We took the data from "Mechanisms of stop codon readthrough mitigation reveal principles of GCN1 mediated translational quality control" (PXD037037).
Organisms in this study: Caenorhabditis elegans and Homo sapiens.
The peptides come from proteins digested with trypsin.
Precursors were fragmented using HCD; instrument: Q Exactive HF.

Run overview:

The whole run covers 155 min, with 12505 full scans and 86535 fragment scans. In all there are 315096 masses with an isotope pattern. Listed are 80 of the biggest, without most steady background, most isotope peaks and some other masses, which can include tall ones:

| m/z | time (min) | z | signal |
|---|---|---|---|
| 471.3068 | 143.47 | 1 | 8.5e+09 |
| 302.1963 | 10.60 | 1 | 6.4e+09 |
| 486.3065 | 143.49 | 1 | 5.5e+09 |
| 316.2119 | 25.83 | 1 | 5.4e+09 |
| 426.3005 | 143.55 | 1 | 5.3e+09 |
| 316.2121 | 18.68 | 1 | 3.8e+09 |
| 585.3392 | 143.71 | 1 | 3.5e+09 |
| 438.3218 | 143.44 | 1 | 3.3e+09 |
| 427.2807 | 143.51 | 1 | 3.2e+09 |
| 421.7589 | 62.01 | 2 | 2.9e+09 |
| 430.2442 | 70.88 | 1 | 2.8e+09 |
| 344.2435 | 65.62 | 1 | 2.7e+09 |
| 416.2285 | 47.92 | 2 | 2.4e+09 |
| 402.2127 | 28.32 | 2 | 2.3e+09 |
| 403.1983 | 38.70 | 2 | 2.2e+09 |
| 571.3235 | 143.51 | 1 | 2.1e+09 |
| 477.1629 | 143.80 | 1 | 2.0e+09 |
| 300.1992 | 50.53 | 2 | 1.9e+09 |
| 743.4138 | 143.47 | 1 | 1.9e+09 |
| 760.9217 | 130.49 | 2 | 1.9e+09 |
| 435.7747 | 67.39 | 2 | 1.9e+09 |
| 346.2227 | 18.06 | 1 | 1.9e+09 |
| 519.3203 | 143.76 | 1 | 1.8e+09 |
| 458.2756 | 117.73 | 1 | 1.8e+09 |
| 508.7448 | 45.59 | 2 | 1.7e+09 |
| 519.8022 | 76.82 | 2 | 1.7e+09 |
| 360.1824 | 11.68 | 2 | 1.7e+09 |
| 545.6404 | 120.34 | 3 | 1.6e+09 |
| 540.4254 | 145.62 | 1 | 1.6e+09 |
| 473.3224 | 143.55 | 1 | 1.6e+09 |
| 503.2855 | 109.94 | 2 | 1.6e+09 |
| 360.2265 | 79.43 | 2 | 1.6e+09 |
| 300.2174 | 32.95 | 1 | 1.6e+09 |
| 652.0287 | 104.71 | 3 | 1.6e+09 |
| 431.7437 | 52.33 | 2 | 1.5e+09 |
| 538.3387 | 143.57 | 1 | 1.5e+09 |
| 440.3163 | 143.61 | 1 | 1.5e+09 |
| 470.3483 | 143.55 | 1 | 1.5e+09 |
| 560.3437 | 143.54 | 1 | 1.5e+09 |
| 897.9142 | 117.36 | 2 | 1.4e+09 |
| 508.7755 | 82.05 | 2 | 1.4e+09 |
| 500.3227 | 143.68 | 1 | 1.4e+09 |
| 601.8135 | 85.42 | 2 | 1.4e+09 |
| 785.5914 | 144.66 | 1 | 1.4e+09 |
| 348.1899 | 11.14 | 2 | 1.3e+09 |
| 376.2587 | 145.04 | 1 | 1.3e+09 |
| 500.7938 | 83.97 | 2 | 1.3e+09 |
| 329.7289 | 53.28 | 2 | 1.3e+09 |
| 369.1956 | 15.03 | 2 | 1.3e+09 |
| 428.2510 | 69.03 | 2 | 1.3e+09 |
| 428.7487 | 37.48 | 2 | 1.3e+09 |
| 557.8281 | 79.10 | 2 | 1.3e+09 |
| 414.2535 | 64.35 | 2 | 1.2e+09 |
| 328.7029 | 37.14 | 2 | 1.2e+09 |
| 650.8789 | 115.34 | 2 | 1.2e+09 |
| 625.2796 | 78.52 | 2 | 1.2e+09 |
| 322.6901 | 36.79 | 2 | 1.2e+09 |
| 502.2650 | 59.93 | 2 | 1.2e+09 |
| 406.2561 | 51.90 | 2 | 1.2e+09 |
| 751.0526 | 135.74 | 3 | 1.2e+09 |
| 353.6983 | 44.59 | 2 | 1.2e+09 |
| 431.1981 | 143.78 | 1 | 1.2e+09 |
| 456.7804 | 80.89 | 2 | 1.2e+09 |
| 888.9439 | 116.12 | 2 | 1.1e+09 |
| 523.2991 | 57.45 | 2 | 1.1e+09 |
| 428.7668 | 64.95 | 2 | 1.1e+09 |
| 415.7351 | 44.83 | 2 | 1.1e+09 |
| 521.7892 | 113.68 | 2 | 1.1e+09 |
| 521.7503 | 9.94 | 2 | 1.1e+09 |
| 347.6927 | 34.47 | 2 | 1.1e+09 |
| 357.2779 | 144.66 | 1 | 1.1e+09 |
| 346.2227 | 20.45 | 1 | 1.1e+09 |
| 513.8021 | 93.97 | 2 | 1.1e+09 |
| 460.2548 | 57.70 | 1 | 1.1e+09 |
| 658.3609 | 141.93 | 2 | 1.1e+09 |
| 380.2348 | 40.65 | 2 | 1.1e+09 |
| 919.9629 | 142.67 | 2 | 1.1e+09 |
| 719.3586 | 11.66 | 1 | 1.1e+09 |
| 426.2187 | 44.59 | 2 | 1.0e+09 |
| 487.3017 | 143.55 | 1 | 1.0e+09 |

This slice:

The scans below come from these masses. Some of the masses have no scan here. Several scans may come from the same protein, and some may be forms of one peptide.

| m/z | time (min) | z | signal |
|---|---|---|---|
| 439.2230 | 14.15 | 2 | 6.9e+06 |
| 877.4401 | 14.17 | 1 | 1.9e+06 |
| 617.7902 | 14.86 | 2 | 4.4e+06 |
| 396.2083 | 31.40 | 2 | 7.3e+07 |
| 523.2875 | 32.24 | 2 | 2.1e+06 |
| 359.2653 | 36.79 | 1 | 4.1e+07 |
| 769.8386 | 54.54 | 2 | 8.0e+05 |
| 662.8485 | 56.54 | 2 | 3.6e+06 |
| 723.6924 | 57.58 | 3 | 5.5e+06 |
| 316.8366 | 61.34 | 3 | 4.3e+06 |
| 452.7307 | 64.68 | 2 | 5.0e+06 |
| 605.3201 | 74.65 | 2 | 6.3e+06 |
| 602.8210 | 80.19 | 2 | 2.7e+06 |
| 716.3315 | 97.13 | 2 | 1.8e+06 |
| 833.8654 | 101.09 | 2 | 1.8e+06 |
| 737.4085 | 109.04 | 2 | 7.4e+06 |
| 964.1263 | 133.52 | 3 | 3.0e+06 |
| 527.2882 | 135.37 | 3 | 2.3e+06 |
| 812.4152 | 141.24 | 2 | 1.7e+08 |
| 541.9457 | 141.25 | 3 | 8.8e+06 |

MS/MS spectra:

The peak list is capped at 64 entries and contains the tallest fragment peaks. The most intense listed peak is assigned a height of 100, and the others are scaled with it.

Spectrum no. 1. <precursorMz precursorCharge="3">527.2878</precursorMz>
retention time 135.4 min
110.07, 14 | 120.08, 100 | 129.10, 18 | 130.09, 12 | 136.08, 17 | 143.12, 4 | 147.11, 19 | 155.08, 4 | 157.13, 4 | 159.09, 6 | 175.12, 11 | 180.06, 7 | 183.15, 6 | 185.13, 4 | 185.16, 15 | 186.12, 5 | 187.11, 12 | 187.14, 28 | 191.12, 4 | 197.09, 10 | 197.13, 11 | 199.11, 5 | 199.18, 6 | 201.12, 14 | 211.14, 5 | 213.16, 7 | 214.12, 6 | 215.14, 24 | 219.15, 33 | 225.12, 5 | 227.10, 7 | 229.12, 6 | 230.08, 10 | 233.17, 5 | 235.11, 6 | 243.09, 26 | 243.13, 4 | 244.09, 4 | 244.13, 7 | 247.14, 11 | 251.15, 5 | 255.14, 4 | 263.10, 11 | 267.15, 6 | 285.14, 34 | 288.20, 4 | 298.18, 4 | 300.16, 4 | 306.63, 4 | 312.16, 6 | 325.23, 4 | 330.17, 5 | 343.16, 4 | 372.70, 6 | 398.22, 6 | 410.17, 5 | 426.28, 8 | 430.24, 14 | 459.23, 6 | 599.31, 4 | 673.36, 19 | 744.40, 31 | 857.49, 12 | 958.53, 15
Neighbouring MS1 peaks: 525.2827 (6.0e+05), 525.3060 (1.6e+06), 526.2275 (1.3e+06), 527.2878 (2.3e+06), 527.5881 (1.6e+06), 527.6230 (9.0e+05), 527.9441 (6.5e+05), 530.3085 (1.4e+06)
Top candidate: VFFDITIAGK[Carboxymethyl]PTGR
Match probability: 75%
Runners-up: anything else (25%)
From: Peptidyl-prolyl cis-trans isomerase 7 (cyn-7, P52015), if the peptide is right
Peak identities: Imm-F (120.08) | y1 (175.12) | a2 (219.15) | b2 (247.14) | y5-NH3^2 (300.16) | int DIT-H2O (312.16) | int DIT (330.17) | y7^2 (372.70) | int FFD (410.17) | y4 (430.24) | y5-NH3 (599.31) | y6 (673.36) | y7 (744.40) | y8 (857.49) | y9 (958.53)

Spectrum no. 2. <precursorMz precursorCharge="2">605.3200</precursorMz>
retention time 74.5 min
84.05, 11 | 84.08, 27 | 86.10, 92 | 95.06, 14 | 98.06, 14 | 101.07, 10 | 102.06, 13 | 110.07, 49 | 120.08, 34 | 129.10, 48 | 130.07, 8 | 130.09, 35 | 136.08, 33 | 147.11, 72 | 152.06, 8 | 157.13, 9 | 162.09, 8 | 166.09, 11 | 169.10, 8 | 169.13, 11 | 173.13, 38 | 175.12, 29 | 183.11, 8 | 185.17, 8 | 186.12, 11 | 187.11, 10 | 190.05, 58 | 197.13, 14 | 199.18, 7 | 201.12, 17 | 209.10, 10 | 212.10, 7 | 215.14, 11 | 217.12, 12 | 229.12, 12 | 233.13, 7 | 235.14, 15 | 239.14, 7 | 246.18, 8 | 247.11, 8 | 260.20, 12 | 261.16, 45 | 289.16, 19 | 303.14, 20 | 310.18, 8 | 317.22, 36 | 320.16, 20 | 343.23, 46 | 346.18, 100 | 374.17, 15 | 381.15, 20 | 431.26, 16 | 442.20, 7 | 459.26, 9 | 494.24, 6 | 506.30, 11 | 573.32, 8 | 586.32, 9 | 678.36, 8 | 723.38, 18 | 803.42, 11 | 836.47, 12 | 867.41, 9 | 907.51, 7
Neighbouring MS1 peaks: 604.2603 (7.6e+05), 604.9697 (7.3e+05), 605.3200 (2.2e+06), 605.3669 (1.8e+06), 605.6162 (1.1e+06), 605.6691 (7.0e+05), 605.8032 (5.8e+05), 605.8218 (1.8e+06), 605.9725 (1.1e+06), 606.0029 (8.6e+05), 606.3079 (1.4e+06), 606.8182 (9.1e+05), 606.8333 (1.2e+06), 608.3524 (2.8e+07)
Top candidate: [Acetyl]-M[Oxidation]LALHQDPVK
Match probability: 99%
From: histone acetyltransferase (cbp-3, Q7JMS5)
Peak identities: Imm-Q-NH3 (84.05) | Imm-K-NH3 (84.08) | Imm-L/I (86.10) | Imm-Q (101.07) | Imm-H (110.07) | y1-H2O (129.10) | y1-NH3 (130.09) | y1 (147.11) | int PV-CO (169.13) | b1 (190.05) | int PV (197.13) | b2-CH4SO (239.14) | y2 (246.18) | b2 (303.14) | b3-CH4SO (310.18) | y3 (343.23) | a3 (346.18) | b3 (374.17) | p-CH4SO^2 (573.32) | y5 (586.32) | y6 (723.38) | y7 (836.47) | b7 (867.41) | y8 (907.51)

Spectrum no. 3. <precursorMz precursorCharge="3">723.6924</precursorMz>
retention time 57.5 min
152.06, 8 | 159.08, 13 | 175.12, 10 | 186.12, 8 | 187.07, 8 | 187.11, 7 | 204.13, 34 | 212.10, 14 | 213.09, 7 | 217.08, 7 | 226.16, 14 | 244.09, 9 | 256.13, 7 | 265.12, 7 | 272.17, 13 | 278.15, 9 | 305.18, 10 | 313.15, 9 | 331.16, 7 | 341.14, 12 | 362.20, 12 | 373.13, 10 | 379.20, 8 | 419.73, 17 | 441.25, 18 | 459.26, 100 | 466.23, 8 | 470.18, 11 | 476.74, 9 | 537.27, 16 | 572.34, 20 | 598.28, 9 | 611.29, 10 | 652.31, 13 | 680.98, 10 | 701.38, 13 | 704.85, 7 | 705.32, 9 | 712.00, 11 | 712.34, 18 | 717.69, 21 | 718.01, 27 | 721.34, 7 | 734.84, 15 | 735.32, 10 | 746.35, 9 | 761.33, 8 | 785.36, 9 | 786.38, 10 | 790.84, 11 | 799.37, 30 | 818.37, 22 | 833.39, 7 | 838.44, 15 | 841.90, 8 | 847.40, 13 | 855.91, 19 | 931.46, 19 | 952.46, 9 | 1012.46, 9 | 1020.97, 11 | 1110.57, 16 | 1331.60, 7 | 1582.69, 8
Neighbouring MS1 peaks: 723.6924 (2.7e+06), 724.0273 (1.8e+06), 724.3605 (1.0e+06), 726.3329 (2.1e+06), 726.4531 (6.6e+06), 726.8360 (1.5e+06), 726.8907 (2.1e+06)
Top candidate: KPNEEYGLQGTNHELPGTGK
Match probability: 99%
From: Iron-binding zinc finger CDGSH type domain-containing protein (cisd-3.1, Q9U3A1)
Peak identities: int GT (159.08) | y2-H2O (186.12) | y2-NH3 (187.11) | y2 (204.13) | int PN (212.10) | b2 (226.16) | int NE (244.09) | int PGT (256.13) | y3 (305.18) | int PGTG (313.15) | y4 (362.20) | int NEE (373.13) | y8^2 (419.73) | y5-H2O (441.25) | y5 (459.26) | b8^2 (466.23) | y9^2 (476.74) | y6 (572.34) | b5 (598.28) | y12-NH3^2 (611.29) | y7 (701.38) | y14^2 (704.85) | p-H2O^3 (717.69) | p-NH3^3 (718.01) | b13^2 (734.84) | b6 (761.33) | b14-NH3^2 (790.84) | b14^2 (799.37) | b7 (818.37) | y8 (838.44) | y16-H2O^2 (841.90) | b15-NH3^2 (847.40) | b15^2 (855.91) | b8 (931.46) | y19-NH3^2 (1012.46) | y19^2 (1020.97) | y11 (1110.57) | b12 (1331.60)

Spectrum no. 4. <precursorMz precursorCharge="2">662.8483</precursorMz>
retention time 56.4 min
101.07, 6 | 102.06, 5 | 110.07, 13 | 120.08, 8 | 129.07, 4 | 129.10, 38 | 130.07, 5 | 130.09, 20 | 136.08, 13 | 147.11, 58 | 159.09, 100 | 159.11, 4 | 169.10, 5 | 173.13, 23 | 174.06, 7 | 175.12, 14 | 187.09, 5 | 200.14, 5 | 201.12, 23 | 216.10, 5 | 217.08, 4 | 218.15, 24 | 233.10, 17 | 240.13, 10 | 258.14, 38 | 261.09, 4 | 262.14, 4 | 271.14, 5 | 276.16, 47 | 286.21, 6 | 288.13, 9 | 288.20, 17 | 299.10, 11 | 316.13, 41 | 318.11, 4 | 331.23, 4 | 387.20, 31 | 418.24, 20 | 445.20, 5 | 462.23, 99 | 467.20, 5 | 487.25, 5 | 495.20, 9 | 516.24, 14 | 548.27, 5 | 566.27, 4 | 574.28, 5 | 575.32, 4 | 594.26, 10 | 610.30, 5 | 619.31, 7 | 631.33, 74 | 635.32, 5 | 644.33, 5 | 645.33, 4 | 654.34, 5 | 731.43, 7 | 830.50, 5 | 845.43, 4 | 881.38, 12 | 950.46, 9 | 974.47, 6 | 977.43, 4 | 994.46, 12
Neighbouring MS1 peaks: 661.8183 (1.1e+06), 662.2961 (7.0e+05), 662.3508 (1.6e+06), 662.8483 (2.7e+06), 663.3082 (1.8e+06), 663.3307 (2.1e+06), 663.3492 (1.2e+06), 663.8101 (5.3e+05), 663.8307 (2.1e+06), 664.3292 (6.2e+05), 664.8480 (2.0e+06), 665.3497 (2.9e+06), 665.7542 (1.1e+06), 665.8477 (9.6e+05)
Top candidate: GADNHVATDLIAK
Match probability: 99%
From: Probable uridine-cytidine kinase (B0001.4, Q17413)
Peak identities: a2 (101.07) | Imm-H (110.07) | b2 (129.07) | y1-H2O (129.10) | y1-NH3 (130.09) | y1 (147.11) | y2-H2O (200.14) | y2-NH3 (201.12) | y2 (218.15) | y3 (331.23) | a5 (467.20) | b5 (495.20) | a6 (566.27) | b6 (594.26) | p-NH3^2 (654.34) | y7 (731.43) | y8 (830.50) | b9 (881.38) | b10-NH3 (977.43) | b10 (994.46)

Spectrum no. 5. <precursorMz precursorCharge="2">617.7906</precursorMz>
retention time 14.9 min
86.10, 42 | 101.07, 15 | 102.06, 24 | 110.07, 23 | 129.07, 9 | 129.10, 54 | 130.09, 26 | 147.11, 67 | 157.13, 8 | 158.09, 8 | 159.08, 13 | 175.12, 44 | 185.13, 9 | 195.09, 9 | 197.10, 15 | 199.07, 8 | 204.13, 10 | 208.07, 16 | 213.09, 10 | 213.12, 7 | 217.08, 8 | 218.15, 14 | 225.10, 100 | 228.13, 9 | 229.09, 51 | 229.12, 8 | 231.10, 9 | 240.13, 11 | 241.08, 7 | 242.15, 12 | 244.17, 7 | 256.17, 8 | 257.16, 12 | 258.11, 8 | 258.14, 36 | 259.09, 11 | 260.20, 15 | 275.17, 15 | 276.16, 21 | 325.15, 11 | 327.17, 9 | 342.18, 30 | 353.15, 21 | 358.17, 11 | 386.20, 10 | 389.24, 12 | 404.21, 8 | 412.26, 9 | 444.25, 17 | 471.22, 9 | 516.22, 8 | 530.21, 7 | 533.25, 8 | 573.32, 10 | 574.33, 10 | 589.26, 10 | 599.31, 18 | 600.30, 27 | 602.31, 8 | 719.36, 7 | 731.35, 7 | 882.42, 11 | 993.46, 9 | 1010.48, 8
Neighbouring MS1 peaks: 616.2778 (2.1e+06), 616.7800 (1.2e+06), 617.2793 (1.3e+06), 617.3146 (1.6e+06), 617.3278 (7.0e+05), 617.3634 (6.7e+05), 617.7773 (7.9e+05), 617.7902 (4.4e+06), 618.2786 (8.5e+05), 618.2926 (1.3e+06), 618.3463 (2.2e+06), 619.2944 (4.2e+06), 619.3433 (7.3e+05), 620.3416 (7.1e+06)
Top candidate: SHQYSVEEQK
Match probability: 99%
From: Protein kinase C-like 1 (tpa-1, P34722)
Peak identities: Imm-Q (101.07) | Imm-E (102.06) | Imm-H (110.07) | y1-H2O (129.10) | y1-NH3 (130.09) | y1 (147.11) | a2 (197.10) | b2 (225.10) | y2-H2O (257.16) | y2-NH3 (258.14) | y2 (275.17) | b3 (353.15) | y3-H2O (386.20) | y3 (404.21) | b4 (516.22) | y4 (533.25) | y6 (719.36) | y7 (882.42) | y8-NH3 (993.46) | y8 (1010.48)

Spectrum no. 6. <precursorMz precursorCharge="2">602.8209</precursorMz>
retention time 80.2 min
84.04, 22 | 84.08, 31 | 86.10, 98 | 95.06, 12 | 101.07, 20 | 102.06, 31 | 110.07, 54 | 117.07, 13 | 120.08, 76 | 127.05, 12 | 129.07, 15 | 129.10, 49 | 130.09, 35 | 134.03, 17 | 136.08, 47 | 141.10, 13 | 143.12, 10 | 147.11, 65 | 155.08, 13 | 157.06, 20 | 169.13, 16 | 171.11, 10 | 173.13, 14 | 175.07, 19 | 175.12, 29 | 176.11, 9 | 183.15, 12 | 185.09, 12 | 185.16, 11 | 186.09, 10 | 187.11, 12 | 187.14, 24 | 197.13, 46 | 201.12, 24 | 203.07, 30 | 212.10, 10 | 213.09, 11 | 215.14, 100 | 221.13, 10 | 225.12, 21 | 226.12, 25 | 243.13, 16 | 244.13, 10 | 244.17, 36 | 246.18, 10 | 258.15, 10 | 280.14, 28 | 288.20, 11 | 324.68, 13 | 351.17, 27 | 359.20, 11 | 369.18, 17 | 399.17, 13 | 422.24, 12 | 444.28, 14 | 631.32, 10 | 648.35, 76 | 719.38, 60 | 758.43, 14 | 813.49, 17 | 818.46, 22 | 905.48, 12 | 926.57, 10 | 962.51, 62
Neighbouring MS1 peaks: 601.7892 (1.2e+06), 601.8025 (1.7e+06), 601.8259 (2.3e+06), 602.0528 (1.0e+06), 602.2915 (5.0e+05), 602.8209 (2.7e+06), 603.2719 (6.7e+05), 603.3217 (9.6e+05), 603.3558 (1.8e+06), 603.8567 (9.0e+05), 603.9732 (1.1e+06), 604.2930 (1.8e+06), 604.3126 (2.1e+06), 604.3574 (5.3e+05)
Top candidate: EIGSVAPQFTR
Match probability: 99%
From: aralkylamine N-acetyltransferase (CELE_W02D7.5, O17526)
Peak identities: Imm-E-H2O (84.04) | Imm-L/I (86.10) | Imm-Q (101.07) | a1 (102.06) | Imm-F (120.08) | y1 (175.12) | a2 (215.14) | b2-H2O (225.12) | int GSV-H2O (226.12) | b2 (243.13) | int GSV (244.13) | int IGS (258.15) | y5^2 (324.68) | b4-H2O (369.18) | y5-NH3 (631.32) | y5 (648.35) | y6 (719.38) | y7 (818.46) | y8 (905.48) | y9 (962.51)
Probable co-eluting peptide: AAHILIIDSPR [z=2] - b3 (280.14) | y3 (359.20) | y7 (813.49) | y8 (926.57)

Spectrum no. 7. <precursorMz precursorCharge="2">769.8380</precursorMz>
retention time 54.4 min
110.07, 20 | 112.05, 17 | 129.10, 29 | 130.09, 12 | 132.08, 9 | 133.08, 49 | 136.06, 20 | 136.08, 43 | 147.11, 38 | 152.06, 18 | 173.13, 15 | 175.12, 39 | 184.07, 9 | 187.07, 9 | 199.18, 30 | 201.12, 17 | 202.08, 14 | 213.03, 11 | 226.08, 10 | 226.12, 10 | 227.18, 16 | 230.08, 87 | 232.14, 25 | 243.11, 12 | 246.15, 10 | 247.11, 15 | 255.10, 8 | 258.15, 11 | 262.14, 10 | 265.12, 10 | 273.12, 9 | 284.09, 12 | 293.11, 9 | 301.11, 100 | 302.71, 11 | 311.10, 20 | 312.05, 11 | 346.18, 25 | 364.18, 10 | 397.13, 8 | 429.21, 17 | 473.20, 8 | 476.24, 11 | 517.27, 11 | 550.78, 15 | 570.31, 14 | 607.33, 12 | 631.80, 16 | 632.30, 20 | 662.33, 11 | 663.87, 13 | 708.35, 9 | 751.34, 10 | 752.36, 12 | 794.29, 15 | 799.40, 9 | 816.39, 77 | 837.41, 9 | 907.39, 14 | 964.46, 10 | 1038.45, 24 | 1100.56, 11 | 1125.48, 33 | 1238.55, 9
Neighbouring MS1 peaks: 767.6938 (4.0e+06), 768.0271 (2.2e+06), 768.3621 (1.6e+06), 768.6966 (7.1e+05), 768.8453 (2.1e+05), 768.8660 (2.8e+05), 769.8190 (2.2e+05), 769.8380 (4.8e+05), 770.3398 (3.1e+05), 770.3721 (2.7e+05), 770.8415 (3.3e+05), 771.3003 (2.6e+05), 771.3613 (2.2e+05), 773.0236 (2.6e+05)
Top candidate: NDAISGGSEMTVDDK
Match probability: 99%
From: Protein transport protein Sec24C (sec-24.1, Q19371)
Peak identities: y1-H2O (129.10) | y1-NH3 (130.09) | y1 (147.11) | a2 (202.08) | b2 (230.08) | int ISG (258.15) | y2 (262.14) | a3 (273.12) | b3-NH3 (284.09) | b3 (301.11) | y4 (476.24) | y10 (1038.45) | y11 (1125.48) | y12 (1238.55)

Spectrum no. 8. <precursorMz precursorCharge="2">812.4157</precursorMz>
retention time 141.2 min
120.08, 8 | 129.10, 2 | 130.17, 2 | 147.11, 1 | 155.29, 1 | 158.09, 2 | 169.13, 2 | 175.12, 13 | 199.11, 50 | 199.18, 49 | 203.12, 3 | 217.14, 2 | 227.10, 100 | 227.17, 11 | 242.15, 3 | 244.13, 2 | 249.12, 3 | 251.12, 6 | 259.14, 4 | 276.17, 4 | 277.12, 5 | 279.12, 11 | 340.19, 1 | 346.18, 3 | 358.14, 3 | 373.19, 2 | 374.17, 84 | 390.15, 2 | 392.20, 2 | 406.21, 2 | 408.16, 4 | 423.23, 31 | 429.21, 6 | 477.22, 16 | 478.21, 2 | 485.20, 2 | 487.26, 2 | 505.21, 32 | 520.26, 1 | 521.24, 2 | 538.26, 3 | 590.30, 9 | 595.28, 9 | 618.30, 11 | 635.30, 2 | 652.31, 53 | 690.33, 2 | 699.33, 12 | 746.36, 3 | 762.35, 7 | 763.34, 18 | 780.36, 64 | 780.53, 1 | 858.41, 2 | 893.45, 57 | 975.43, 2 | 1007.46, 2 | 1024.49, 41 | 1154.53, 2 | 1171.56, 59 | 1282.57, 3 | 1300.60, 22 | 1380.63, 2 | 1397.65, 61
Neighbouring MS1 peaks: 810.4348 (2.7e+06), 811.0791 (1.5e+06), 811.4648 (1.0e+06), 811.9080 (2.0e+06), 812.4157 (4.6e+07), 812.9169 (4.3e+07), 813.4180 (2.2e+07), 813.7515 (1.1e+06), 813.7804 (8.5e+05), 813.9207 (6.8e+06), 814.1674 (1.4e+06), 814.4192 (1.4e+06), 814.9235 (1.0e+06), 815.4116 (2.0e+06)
Top candidate: IIPEFMIQGGDFTR
Match probability: 99%
From: Peptidyl-prolyl cis-trans isomerase 7 (cyn-7, P52015) (or a close relative)
Peak identities: Imm-F (120.08) | y1-NH3 (158.09) | y1 (175.12) | int PE-CO (199.11) | a2 (199.18) | int PE (227.10) | b2 (227.17) | int IQ (242.15) | int FT (249.12) | int FM-CO (251.12) | y2-NH3 (259.14) | y2 (276.17) | int EF (277.12) | int FM (279.12) | int IPE (340.19) | int MIQ (373.19) | int PEF (374.17) | int EFM-H2O (390.15) | int FMI (392.20) | y3-NH3 (406.21) | int EFM (408.16) | y3 (423.23) | int IPEF (487.26) | int PEFM (505.21) | y4-H2O (520.26) | y4-NH3 (521.24) | y4 (538.26) | y5 (595.28) | int PEFMI (618.30) | y6 (652.31) | y12-H2O^2 (690.33) | y12^2 (699.33) | int PEFMIQ (746.36) | y7-H2O (762.35) | y7-NH3 (763.34) | y7 (780.36) | y8 (893.45) | y9-NH3 (1007.46) | y9 (1024.49) | y10-NH3 (1154.53) | y10 (1171.56) | y11 (1300.60) | y12-NH3 (1380.63) | y12 (1397.65)

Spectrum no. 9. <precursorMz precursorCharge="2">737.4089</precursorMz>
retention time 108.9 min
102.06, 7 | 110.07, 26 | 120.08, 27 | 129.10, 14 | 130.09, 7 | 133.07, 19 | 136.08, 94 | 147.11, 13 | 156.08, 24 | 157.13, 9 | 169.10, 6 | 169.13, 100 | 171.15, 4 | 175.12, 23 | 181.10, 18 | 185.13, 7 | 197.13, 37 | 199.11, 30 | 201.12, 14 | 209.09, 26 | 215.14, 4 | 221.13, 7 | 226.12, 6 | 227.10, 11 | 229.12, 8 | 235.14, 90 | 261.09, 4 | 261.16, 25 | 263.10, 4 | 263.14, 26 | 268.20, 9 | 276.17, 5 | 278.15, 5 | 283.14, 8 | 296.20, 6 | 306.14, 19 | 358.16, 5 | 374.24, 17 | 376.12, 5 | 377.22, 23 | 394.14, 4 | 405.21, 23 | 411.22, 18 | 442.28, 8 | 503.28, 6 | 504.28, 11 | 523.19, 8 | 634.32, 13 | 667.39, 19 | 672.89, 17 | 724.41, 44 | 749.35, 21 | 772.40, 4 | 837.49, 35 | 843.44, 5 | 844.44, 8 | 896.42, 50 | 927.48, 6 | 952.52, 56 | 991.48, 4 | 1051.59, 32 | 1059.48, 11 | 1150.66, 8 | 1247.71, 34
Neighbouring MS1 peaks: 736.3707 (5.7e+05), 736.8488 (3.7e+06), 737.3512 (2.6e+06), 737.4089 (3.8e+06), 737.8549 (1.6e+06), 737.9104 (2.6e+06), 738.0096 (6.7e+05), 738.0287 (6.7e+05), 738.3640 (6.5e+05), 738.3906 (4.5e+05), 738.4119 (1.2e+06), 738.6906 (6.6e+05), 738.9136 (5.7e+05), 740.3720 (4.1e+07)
Top candidate: EPPVVDLGPQGPIR
Match probability: 99%
From: Protein transport protein Sec24C (sec-24.1, Q19371)
Peak identities: a1 (102.06) | y1 (175.12) | a2 (199.11) | b2-H2O (209.09) | b2 (227.10) | int PVV (296.20) | b3-H2O (306.14) | b4-H2O (405.21) | int PVVD (411.22) | y4 (442.28) | b5-H2O (504.28) | y6 (667.39) | y13^2 (672.89) | y7 (724.41) | y8 (837.49) | y9 (952.52) | y10 (1051.59) | y11 (1150.66) | y12 (1247.71)

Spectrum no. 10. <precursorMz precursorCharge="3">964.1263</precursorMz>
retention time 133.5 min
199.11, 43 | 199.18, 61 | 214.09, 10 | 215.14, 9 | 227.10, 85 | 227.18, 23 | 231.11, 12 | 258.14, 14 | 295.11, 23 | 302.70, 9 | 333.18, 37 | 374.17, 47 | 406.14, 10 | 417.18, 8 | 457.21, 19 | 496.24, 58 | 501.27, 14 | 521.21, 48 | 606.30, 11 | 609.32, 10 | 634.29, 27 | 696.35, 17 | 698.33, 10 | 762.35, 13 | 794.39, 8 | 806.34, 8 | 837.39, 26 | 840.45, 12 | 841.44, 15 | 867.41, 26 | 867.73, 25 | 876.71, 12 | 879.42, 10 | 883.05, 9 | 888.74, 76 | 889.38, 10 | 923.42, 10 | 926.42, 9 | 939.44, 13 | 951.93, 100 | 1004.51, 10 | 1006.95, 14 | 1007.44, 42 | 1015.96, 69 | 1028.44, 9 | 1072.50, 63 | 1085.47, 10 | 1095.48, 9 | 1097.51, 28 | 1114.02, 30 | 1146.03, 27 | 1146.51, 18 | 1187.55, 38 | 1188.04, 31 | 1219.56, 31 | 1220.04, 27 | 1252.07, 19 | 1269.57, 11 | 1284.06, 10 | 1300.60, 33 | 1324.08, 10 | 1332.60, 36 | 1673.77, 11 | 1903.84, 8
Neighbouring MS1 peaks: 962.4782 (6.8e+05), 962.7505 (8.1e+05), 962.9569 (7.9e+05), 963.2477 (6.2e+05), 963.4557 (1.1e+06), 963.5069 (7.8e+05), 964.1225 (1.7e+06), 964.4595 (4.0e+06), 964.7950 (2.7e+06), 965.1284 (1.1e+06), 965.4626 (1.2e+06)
Top candidate: IIPEFM[Oxidation]IQGGDFTRGN[Deamidated]GTGGESIYGEK
Match probability: 95%
From: Peptidyl-prolyl cis-trans isomerase 7 (cyn-7, P52015)
Peak identities: int PE-CO (199.11) | a2 (199.18) | int PE (227.10) | b2 (227.18) | y2-H2O (258.14) | int FM[Oxidation] (295.11) | y3 (333.18) | int PEF (374.17) | y4 (496.24) | int PEFM[Oxidation] (521.21) | y5 (609.32) | int PEFM[Oxidation]I (634.29) | y6 (696.35) | int PEFM[Oxidation]IQ (762.35) | y16^2 (837.39) | y25^3 (888.74) | y18^2 (923.42) | y9 (939.44) | y19^2 (951.93) | y20-H2O^2 (1006.95) | y20-NH3^2 (1007.44) | y20^2 (1015.96) | y21^2 (1072.50) | y11 (1097.51) | y22^2 (1146.03) | y23-CH4SO^2 (1187.55) | y23^2 (1219.56) | y24-CH4SO^2 (1252.07) | y13 (1269.57) | y24^2 (1284.06) | y25-CH4SO^2 (1300.60) | y25-NH3^2 (1324.08) | y25^2 (1332.60) | y16 (1673.77)

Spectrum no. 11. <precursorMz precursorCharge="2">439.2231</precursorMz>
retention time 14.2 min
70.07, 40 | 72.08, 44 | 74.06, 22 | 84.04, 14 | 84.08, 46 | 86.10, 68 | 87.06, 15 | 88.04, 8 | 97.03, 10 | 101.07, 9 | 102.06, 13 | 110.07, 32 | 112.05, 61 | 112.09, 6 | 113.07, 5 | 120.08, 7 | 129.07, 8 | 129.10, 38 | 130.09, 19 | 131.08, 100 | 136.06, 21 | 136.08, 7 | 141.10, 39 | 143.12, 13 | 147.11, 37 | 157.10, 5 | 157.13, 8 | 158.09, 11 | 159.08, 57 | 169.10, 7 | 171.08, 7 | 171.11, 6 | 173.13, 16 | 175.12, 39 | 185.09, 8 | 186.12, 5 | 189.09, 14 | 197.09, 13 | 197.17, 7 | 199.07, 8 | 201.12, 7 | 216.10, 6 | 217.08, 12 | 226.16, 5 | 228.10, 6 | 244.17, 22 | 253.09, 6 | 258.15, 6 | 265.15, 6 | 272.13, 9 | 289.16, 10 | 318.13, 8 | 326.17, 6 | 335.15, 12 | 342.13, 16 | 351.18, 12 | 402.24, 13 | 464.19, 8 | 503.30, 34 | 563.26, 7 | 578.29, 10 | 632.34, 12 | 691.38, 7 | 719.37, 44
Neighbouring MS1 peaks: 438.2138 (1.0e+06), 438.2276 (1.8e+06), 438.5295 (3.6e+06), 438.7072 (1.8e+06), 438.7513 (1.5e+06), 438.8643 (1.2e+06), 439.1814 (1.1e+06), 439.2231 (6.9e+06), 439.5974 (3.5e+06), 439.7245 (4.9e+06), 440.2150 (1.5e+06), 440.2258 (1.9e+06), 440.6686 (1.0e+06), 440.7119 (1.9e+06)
Top candidate: SASETLNR
Match probability: 98%
From: Nuclear pore protein (npp-13, Q9BKT9)
Peak identities: Imm-T (74.06) | Imm-E-H2O (84.04) | Imm-L/I (86.10) | Imm-N (87.06) | Imm-E (102.06) | Imm-R-NH3 (112.09) | a2 (131.08) | y1-NH3 (158.09) | b2 (159.08) | y1 (175.12) | b3-H2O (228.10) | y2-NH3 (272.13) | y2 (289.16) | y6-H2O^2 (351.18) | y3 (402.24) | y4 (503.30) | y5 (632.34) | y6 (719.37)

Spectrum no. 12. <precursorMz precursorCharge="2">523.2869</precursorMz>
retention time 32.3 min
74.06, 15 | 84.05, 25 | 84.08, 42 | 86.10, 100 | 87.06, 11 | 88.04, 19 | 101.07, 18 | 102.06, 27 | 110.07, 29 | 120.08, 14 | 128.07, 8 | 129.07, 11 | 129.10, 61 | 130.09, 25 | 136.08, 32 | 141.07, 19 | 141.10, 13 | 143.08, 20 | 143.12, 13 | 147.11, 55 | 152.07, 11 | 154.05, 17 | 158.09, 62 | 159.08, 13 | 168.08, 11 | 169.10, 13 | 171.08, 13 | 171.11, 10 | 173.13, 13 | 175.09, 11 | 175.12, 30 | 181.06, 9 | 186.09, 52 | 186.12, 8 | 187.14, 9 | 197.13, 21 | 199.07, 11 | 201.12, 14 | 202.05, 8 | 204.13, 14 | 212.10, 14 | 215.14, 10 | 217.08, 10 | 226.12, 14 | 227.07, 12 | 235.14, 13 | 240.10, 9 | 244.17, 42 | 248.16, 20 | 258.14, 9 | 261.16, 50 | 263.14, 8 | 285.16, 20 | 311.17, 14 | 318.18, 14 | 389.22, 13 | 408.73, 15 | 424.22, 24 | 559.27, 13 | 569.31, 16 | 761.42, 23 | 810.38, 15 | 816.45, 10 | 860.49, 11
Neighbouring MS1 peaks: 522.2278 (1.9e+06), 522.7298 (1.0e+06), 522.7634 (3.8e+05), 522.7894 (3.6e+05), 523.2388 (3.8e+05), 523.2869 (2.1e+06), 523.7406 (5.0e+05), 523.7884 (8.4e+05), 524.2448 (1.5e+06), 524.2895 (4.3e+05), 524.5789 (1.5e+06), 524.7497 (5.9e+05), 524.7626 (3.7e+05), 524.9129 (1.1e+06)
Top candidate: NAVGTTLAGNK
Match probability: 99%
From: Domain of unknown function DB domain-containing protein (C42D4.3, Q18572)
Peak identities: Imm-T (74.06) | Imm-K-NH3 (84.08) | Imm-L/I (86.10) | a1 (87.06) | y1-H2O (129.10) | y1-NH3 (130.09) | y1 (147.11) | a2 (158.09) | b2-H2O (168.08) | b2 (186.09) | int VGT (258.14) | y2 (261.16) | b3 (285.16) | y3 (318.18) | y4 (389.22) | y8 (761.42) | y9 (860.49)

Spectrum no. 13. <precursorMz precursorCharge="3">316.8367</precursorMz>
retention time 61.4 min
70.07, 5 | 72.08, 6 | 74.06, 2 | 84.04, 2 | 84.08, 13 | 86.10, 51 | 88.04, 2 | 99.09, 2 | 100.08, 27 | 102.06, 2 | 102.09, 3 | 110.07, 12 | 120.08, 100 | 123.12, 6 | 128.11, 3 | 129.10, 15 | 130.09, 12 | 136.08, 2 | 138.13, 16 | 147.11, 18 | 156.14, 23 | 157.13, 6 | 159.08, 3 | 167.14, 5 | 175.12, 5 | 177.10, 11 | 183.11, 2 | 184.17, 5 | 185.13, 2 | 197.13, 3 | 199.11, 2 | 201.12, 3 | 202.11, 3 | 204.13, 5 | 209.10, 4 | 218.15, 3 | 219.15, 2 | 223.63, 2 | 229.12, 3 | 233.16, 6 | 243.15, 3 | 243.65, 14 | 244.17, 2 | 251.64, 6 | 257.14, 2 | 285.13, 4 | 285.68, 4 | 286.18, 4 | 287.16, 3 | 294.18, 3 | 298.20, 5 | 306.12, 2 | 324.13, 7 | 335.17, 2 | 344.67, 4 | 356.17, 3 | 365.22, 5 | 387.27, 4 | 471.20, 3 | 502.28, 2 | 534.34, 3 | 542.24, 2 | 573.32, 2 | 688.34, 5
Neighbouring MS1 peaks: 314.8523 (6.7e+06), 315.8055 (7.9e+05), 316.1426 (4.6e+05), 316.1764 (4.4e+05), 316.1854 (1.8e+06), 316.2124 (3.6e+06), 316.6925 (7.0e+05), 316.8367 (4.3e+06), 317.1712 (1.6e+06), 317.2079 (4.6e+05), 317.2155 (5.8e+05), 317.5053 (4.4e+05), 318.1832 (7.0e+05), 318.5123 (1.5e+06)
Top candidate: FLDAHFAK
Match probability: 99%
From: aralkylamine N-acetyltransferase (CELE_W02D7.5, O17526)
Peak identities: y1^2 (74.06) | Imm-K-NH3 (84.08) | Imm-L/I (86.10) | Imm-D (88.04) | Imm-H (110.07) | Imm-F (120.08) | y1-H2O (129.10) | y1-NH3 (130.09) | y1 (147.11) | y3^2 (183.11) | y2-NH3 (201.12) | int AH (209.10) | y2 (218.15) | int LD (229.12) | a2 (233.16) | b2-H2O (243.15) | y4^2 (251.64) | int HF-CO (257.14) | int HF (285.13) | y5^2 (287.16) | int DAH (324.13) | y6^2 (344.67) | int AHF (356.17) | y3 (365.22) | int DAHF (471.20) | y4 (502.28) | y5 (573.32) | y6 (688.34)

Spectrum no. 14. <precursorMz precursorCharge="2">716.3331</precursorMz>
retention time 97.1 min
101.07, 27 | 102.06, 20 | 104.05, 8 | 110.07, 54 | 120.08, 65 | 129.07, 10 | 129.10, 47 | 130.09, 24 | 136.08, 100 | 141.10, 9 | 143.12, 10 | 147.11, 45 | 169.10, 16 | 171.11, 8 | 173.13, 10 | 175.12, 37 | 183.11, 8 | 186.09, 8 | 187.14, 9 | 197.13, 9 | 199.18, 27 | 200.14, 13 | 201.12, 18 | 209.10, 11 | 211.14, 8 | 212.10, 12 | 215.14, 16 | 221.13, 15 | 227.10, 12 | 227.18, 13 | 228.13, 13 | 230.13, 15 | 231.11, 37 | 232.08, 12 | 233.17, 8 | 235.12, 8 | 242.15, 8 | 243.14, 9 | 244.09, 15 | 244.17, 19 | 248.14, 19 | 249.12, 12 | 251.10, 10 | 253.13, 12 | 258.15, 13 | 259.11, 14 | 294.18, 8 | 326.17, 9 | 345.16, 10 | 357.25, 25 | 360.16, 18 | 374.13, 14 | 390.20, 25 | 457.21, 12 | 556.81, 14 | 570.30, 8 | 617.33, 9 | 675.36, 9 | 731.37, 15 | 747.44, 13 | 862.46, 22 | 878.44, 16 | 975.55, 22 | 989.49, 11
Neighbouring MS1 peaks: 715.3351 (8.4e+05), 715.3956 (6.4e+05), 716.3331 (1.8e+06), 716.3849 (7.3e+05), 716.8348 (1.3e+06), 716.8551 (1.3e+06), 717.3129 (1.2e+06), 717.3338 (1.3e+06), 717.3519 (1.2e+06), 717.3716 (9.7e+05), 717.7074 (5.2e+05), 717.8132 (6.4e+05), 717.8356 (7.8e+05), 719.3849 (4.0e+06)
Top candidate: QFDYFNNINEK
Match probability: 99%
From: PB1 domain-containing protein (hpo-35, Q93726)
Peak identities: a1 (101.07) | Imm-E (102.06) | Imm-F (120.08) | y1-H2O (129.10) | y1-NH3 (130.09) | Imm-Y (136.08) | y1 (147.11) | a2 (248.14) | y2-H2O (258.15) | b2-NH3 (259.11) | b3-NH3 (374.13) | y3 (390.20) | y5 (617.33) | y6 (731.37) | y7 (878.44)

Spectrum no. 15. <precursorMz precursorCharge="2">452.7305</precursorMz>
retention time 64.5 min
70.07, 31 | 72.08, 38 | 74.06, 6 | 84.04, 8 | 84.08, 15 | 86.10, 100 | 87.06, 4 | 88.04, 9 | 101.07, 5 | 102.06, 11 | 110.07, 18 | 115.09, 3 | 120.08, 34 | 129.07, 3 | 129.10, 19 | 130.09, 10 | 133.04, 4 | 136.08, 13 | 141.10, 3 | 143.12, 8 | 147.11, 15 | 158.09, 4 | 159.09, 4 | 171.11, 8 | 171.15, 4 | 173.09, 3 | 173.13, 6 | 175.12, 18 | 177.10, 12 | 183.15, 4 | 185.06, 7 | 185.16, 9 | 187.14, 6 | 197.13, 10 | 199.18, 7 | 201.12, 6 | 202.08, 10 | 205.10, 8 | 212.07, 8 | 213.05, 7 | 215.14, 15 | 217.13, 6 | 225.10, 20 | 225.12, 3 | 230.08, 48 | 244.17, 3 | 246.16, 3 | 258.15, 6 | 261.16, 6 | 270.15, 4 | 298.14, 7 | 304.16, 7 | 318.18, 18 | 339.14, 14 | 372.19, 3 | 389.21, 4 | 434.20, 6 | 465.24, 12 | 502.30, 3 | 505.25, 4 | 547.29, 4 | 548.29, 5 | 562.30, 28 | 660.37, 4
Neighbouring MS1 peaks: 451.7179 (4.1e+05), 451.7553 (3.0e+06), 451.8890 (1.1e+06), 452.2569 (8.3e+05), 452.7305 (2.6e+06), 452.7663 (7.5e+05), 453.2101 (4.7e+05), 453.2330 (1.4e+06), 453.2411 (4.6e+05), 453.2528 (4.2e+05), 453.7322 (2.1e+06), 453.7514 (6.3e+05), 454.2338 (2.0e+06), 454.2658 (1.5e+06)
Top candidate: DNLPFGGGK
Match probability: 99%
From: Nuclear pore protein (npp-13, Q9BKT9)
Peak identities: Imm-P (70.07) | Imm-K-NH3 (84.08) | Imm-L/I (86.10) | Imm-N (87.06) | a1 (88.04) | Imm-F (120.08) | y1-H2O (129.10) | y1-NH3 (130.09) | y1 (147.11) | int FG-CO (177.10) | a2 (202.08) | int FG (205.10) | b2-H2O (212.07) | b2-NH3 (213.05) | b2 (230.08) | y3 (261.16) | y4 (318.18) | y5 (465.24) | y6 (562.30)

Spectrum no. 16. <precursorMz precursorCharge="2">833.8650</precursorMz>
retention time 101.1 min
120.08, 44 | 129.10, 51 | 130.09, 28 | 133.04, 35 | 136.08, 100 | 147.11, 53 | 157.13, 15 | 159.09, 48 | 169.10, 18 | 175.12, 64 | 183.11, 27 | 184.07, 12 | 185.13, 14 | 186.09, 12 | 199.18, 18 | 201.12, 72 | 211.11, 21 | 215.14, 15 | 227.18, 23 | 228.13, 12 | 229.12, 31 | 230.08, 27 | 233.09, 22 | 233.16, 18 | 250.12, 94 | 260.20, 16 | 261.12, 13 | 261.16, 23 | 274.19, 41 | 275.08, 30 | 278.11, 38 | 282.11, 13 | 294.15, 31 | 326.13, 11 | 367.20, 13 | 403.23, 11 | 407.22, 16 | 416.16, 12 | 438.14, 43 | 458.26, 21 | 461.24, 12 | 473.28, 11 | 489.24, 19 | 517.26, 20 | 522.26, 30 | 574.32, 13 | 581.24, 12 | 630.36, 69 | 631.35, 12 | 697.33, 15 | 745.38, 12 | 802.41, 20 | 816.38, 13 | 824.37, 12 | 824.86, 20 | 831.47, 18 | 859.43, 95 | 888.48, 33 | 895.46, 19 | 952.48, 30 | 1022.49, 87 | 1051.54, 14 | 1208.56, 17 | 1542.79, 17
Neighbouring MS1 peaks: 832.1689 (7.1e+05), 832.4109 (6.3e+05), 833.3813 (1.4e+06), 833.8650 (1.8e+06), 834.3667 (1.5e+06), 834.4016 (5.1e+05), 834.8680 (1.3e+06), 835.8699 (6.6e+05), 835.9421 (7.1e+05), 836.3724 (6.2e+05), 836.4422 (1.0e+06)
Top candidate: NYC[Carbamidomethyl]NYGPYIDIM[Oxidation]K
Match probability: 99%
From: ShKT domain-containing protein (C14C6.5, O44667)
Peak identities: y1-H2O (129.10) | y1-NH3 (130.09) | Imm-C(cam) (133.04) | Imm-Y (136.08) | y1 (147.11) | a2 (250.12) | b2 (278.11) | y2 (294.15) | b3 (438.14) | y4-CH4SO (458.26) | int PYID (489.24) | y4 (522.26) | p-H2O^2 (824.86) | y8-CH4SO (888.48) | y7 (895.46) | y8 (952.48) | y9-CH4SO (1051.54)

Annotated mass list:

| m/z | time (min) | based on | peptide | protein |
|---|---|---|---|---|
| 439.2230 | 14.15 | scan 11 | SASETLNR | npp-13 |
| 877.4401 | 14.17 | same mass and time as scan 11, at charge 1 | SASETLNR | npp-13 |
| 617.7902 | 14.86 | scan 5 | SHQYSVEEQK | tpa-1 |
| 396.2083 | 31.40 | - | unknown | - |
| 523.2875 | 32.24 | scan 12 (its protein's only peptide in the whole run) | NAVGTTLAGNK | C42D4.3 (rests on one peptide) |
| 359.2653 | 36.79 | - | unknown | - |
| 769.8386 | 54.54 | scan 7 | NDAISGGSEMTVDDK | sec-24.1 |
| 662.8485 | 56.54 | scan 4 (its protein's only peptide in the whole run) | GADNHVATDLIAK | B0001.4 (rests on one peptide) |
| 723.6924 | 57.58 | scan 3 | KPNEEYGLQGTNHELPGTGK | cisd-3.1 |
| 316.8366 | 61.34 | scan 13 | FLDAHFAK | aralkylamine N-acetyltransferase (O17526) |
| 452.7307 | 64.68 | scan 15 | DNLPFGGGK | npp-13 |
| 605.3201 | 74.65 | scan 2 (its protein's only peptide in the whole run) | [Acetyl]-M[Oxidation]LALHQDPVK | cbp-3 (rests on one peptide) |
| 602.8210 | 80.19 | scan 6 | EIGSVAPQFTR | aralkylamine N-acetyltransferase (O17526) |
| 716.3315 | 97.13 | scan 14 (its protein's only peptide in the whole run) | QFDYFNNINEK | hpo-35 (rests on one peptide) |
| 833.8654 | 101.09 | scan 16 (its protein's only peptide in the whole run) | NYC[Carbamidomethyl]NYGPYIDIM[Oxidation]K | C14C6.5 (rests on one peptide) |
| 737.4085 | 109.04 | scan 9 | EPPVVDLGPQGPIR | sec-24.1 |
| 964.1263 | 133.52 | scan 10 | IIPEFM[Oxidation]IQGGDFTRGN[Deamidated]GTGGESIYGEK | cyn-7 |
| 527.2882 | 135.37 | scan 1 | VFFDITIAGK[Carboxymethyl]PTGR (uncertain) | cyn-7, if the peptide is right |
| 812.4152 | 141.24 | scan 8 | IIPEFMIQGGDFTR | cyn-7 (or a close relative) |
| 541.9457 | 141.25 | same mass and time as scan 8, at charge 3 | IIPEFMIQGGDFTR | cyn-7 (or a close relative) |

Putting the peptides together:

- Scans 6 and 13: 2 peptides of aralkylamine N-acetyltransferase (CELE_W02D7.5, O17526). These scans cover residues 28-35 and 135-145 of its 232 residues.
- Scans 7 and 9: 2 peptides of Protein transport protein Sec24C (sec-24.1, Q19371). These scans cover residues 443-456 and 943-957 of its 1126 residues.
- Scans 8 and 10: 2 peptides of Peptidyl-prolyl cis-trans isomerase 7 (cyn-7, P52015). These scans cover residues 63-89 of its 171 residues. 1 of the peptides could also come from a close relative. Scan 1 may belong here too.
- Scans 11 and 15: 2 peptides of Nuclear pore protein (npp-13, Q9BKT9). These scans cover residues 152-160 and 313-320 of its 787 residues.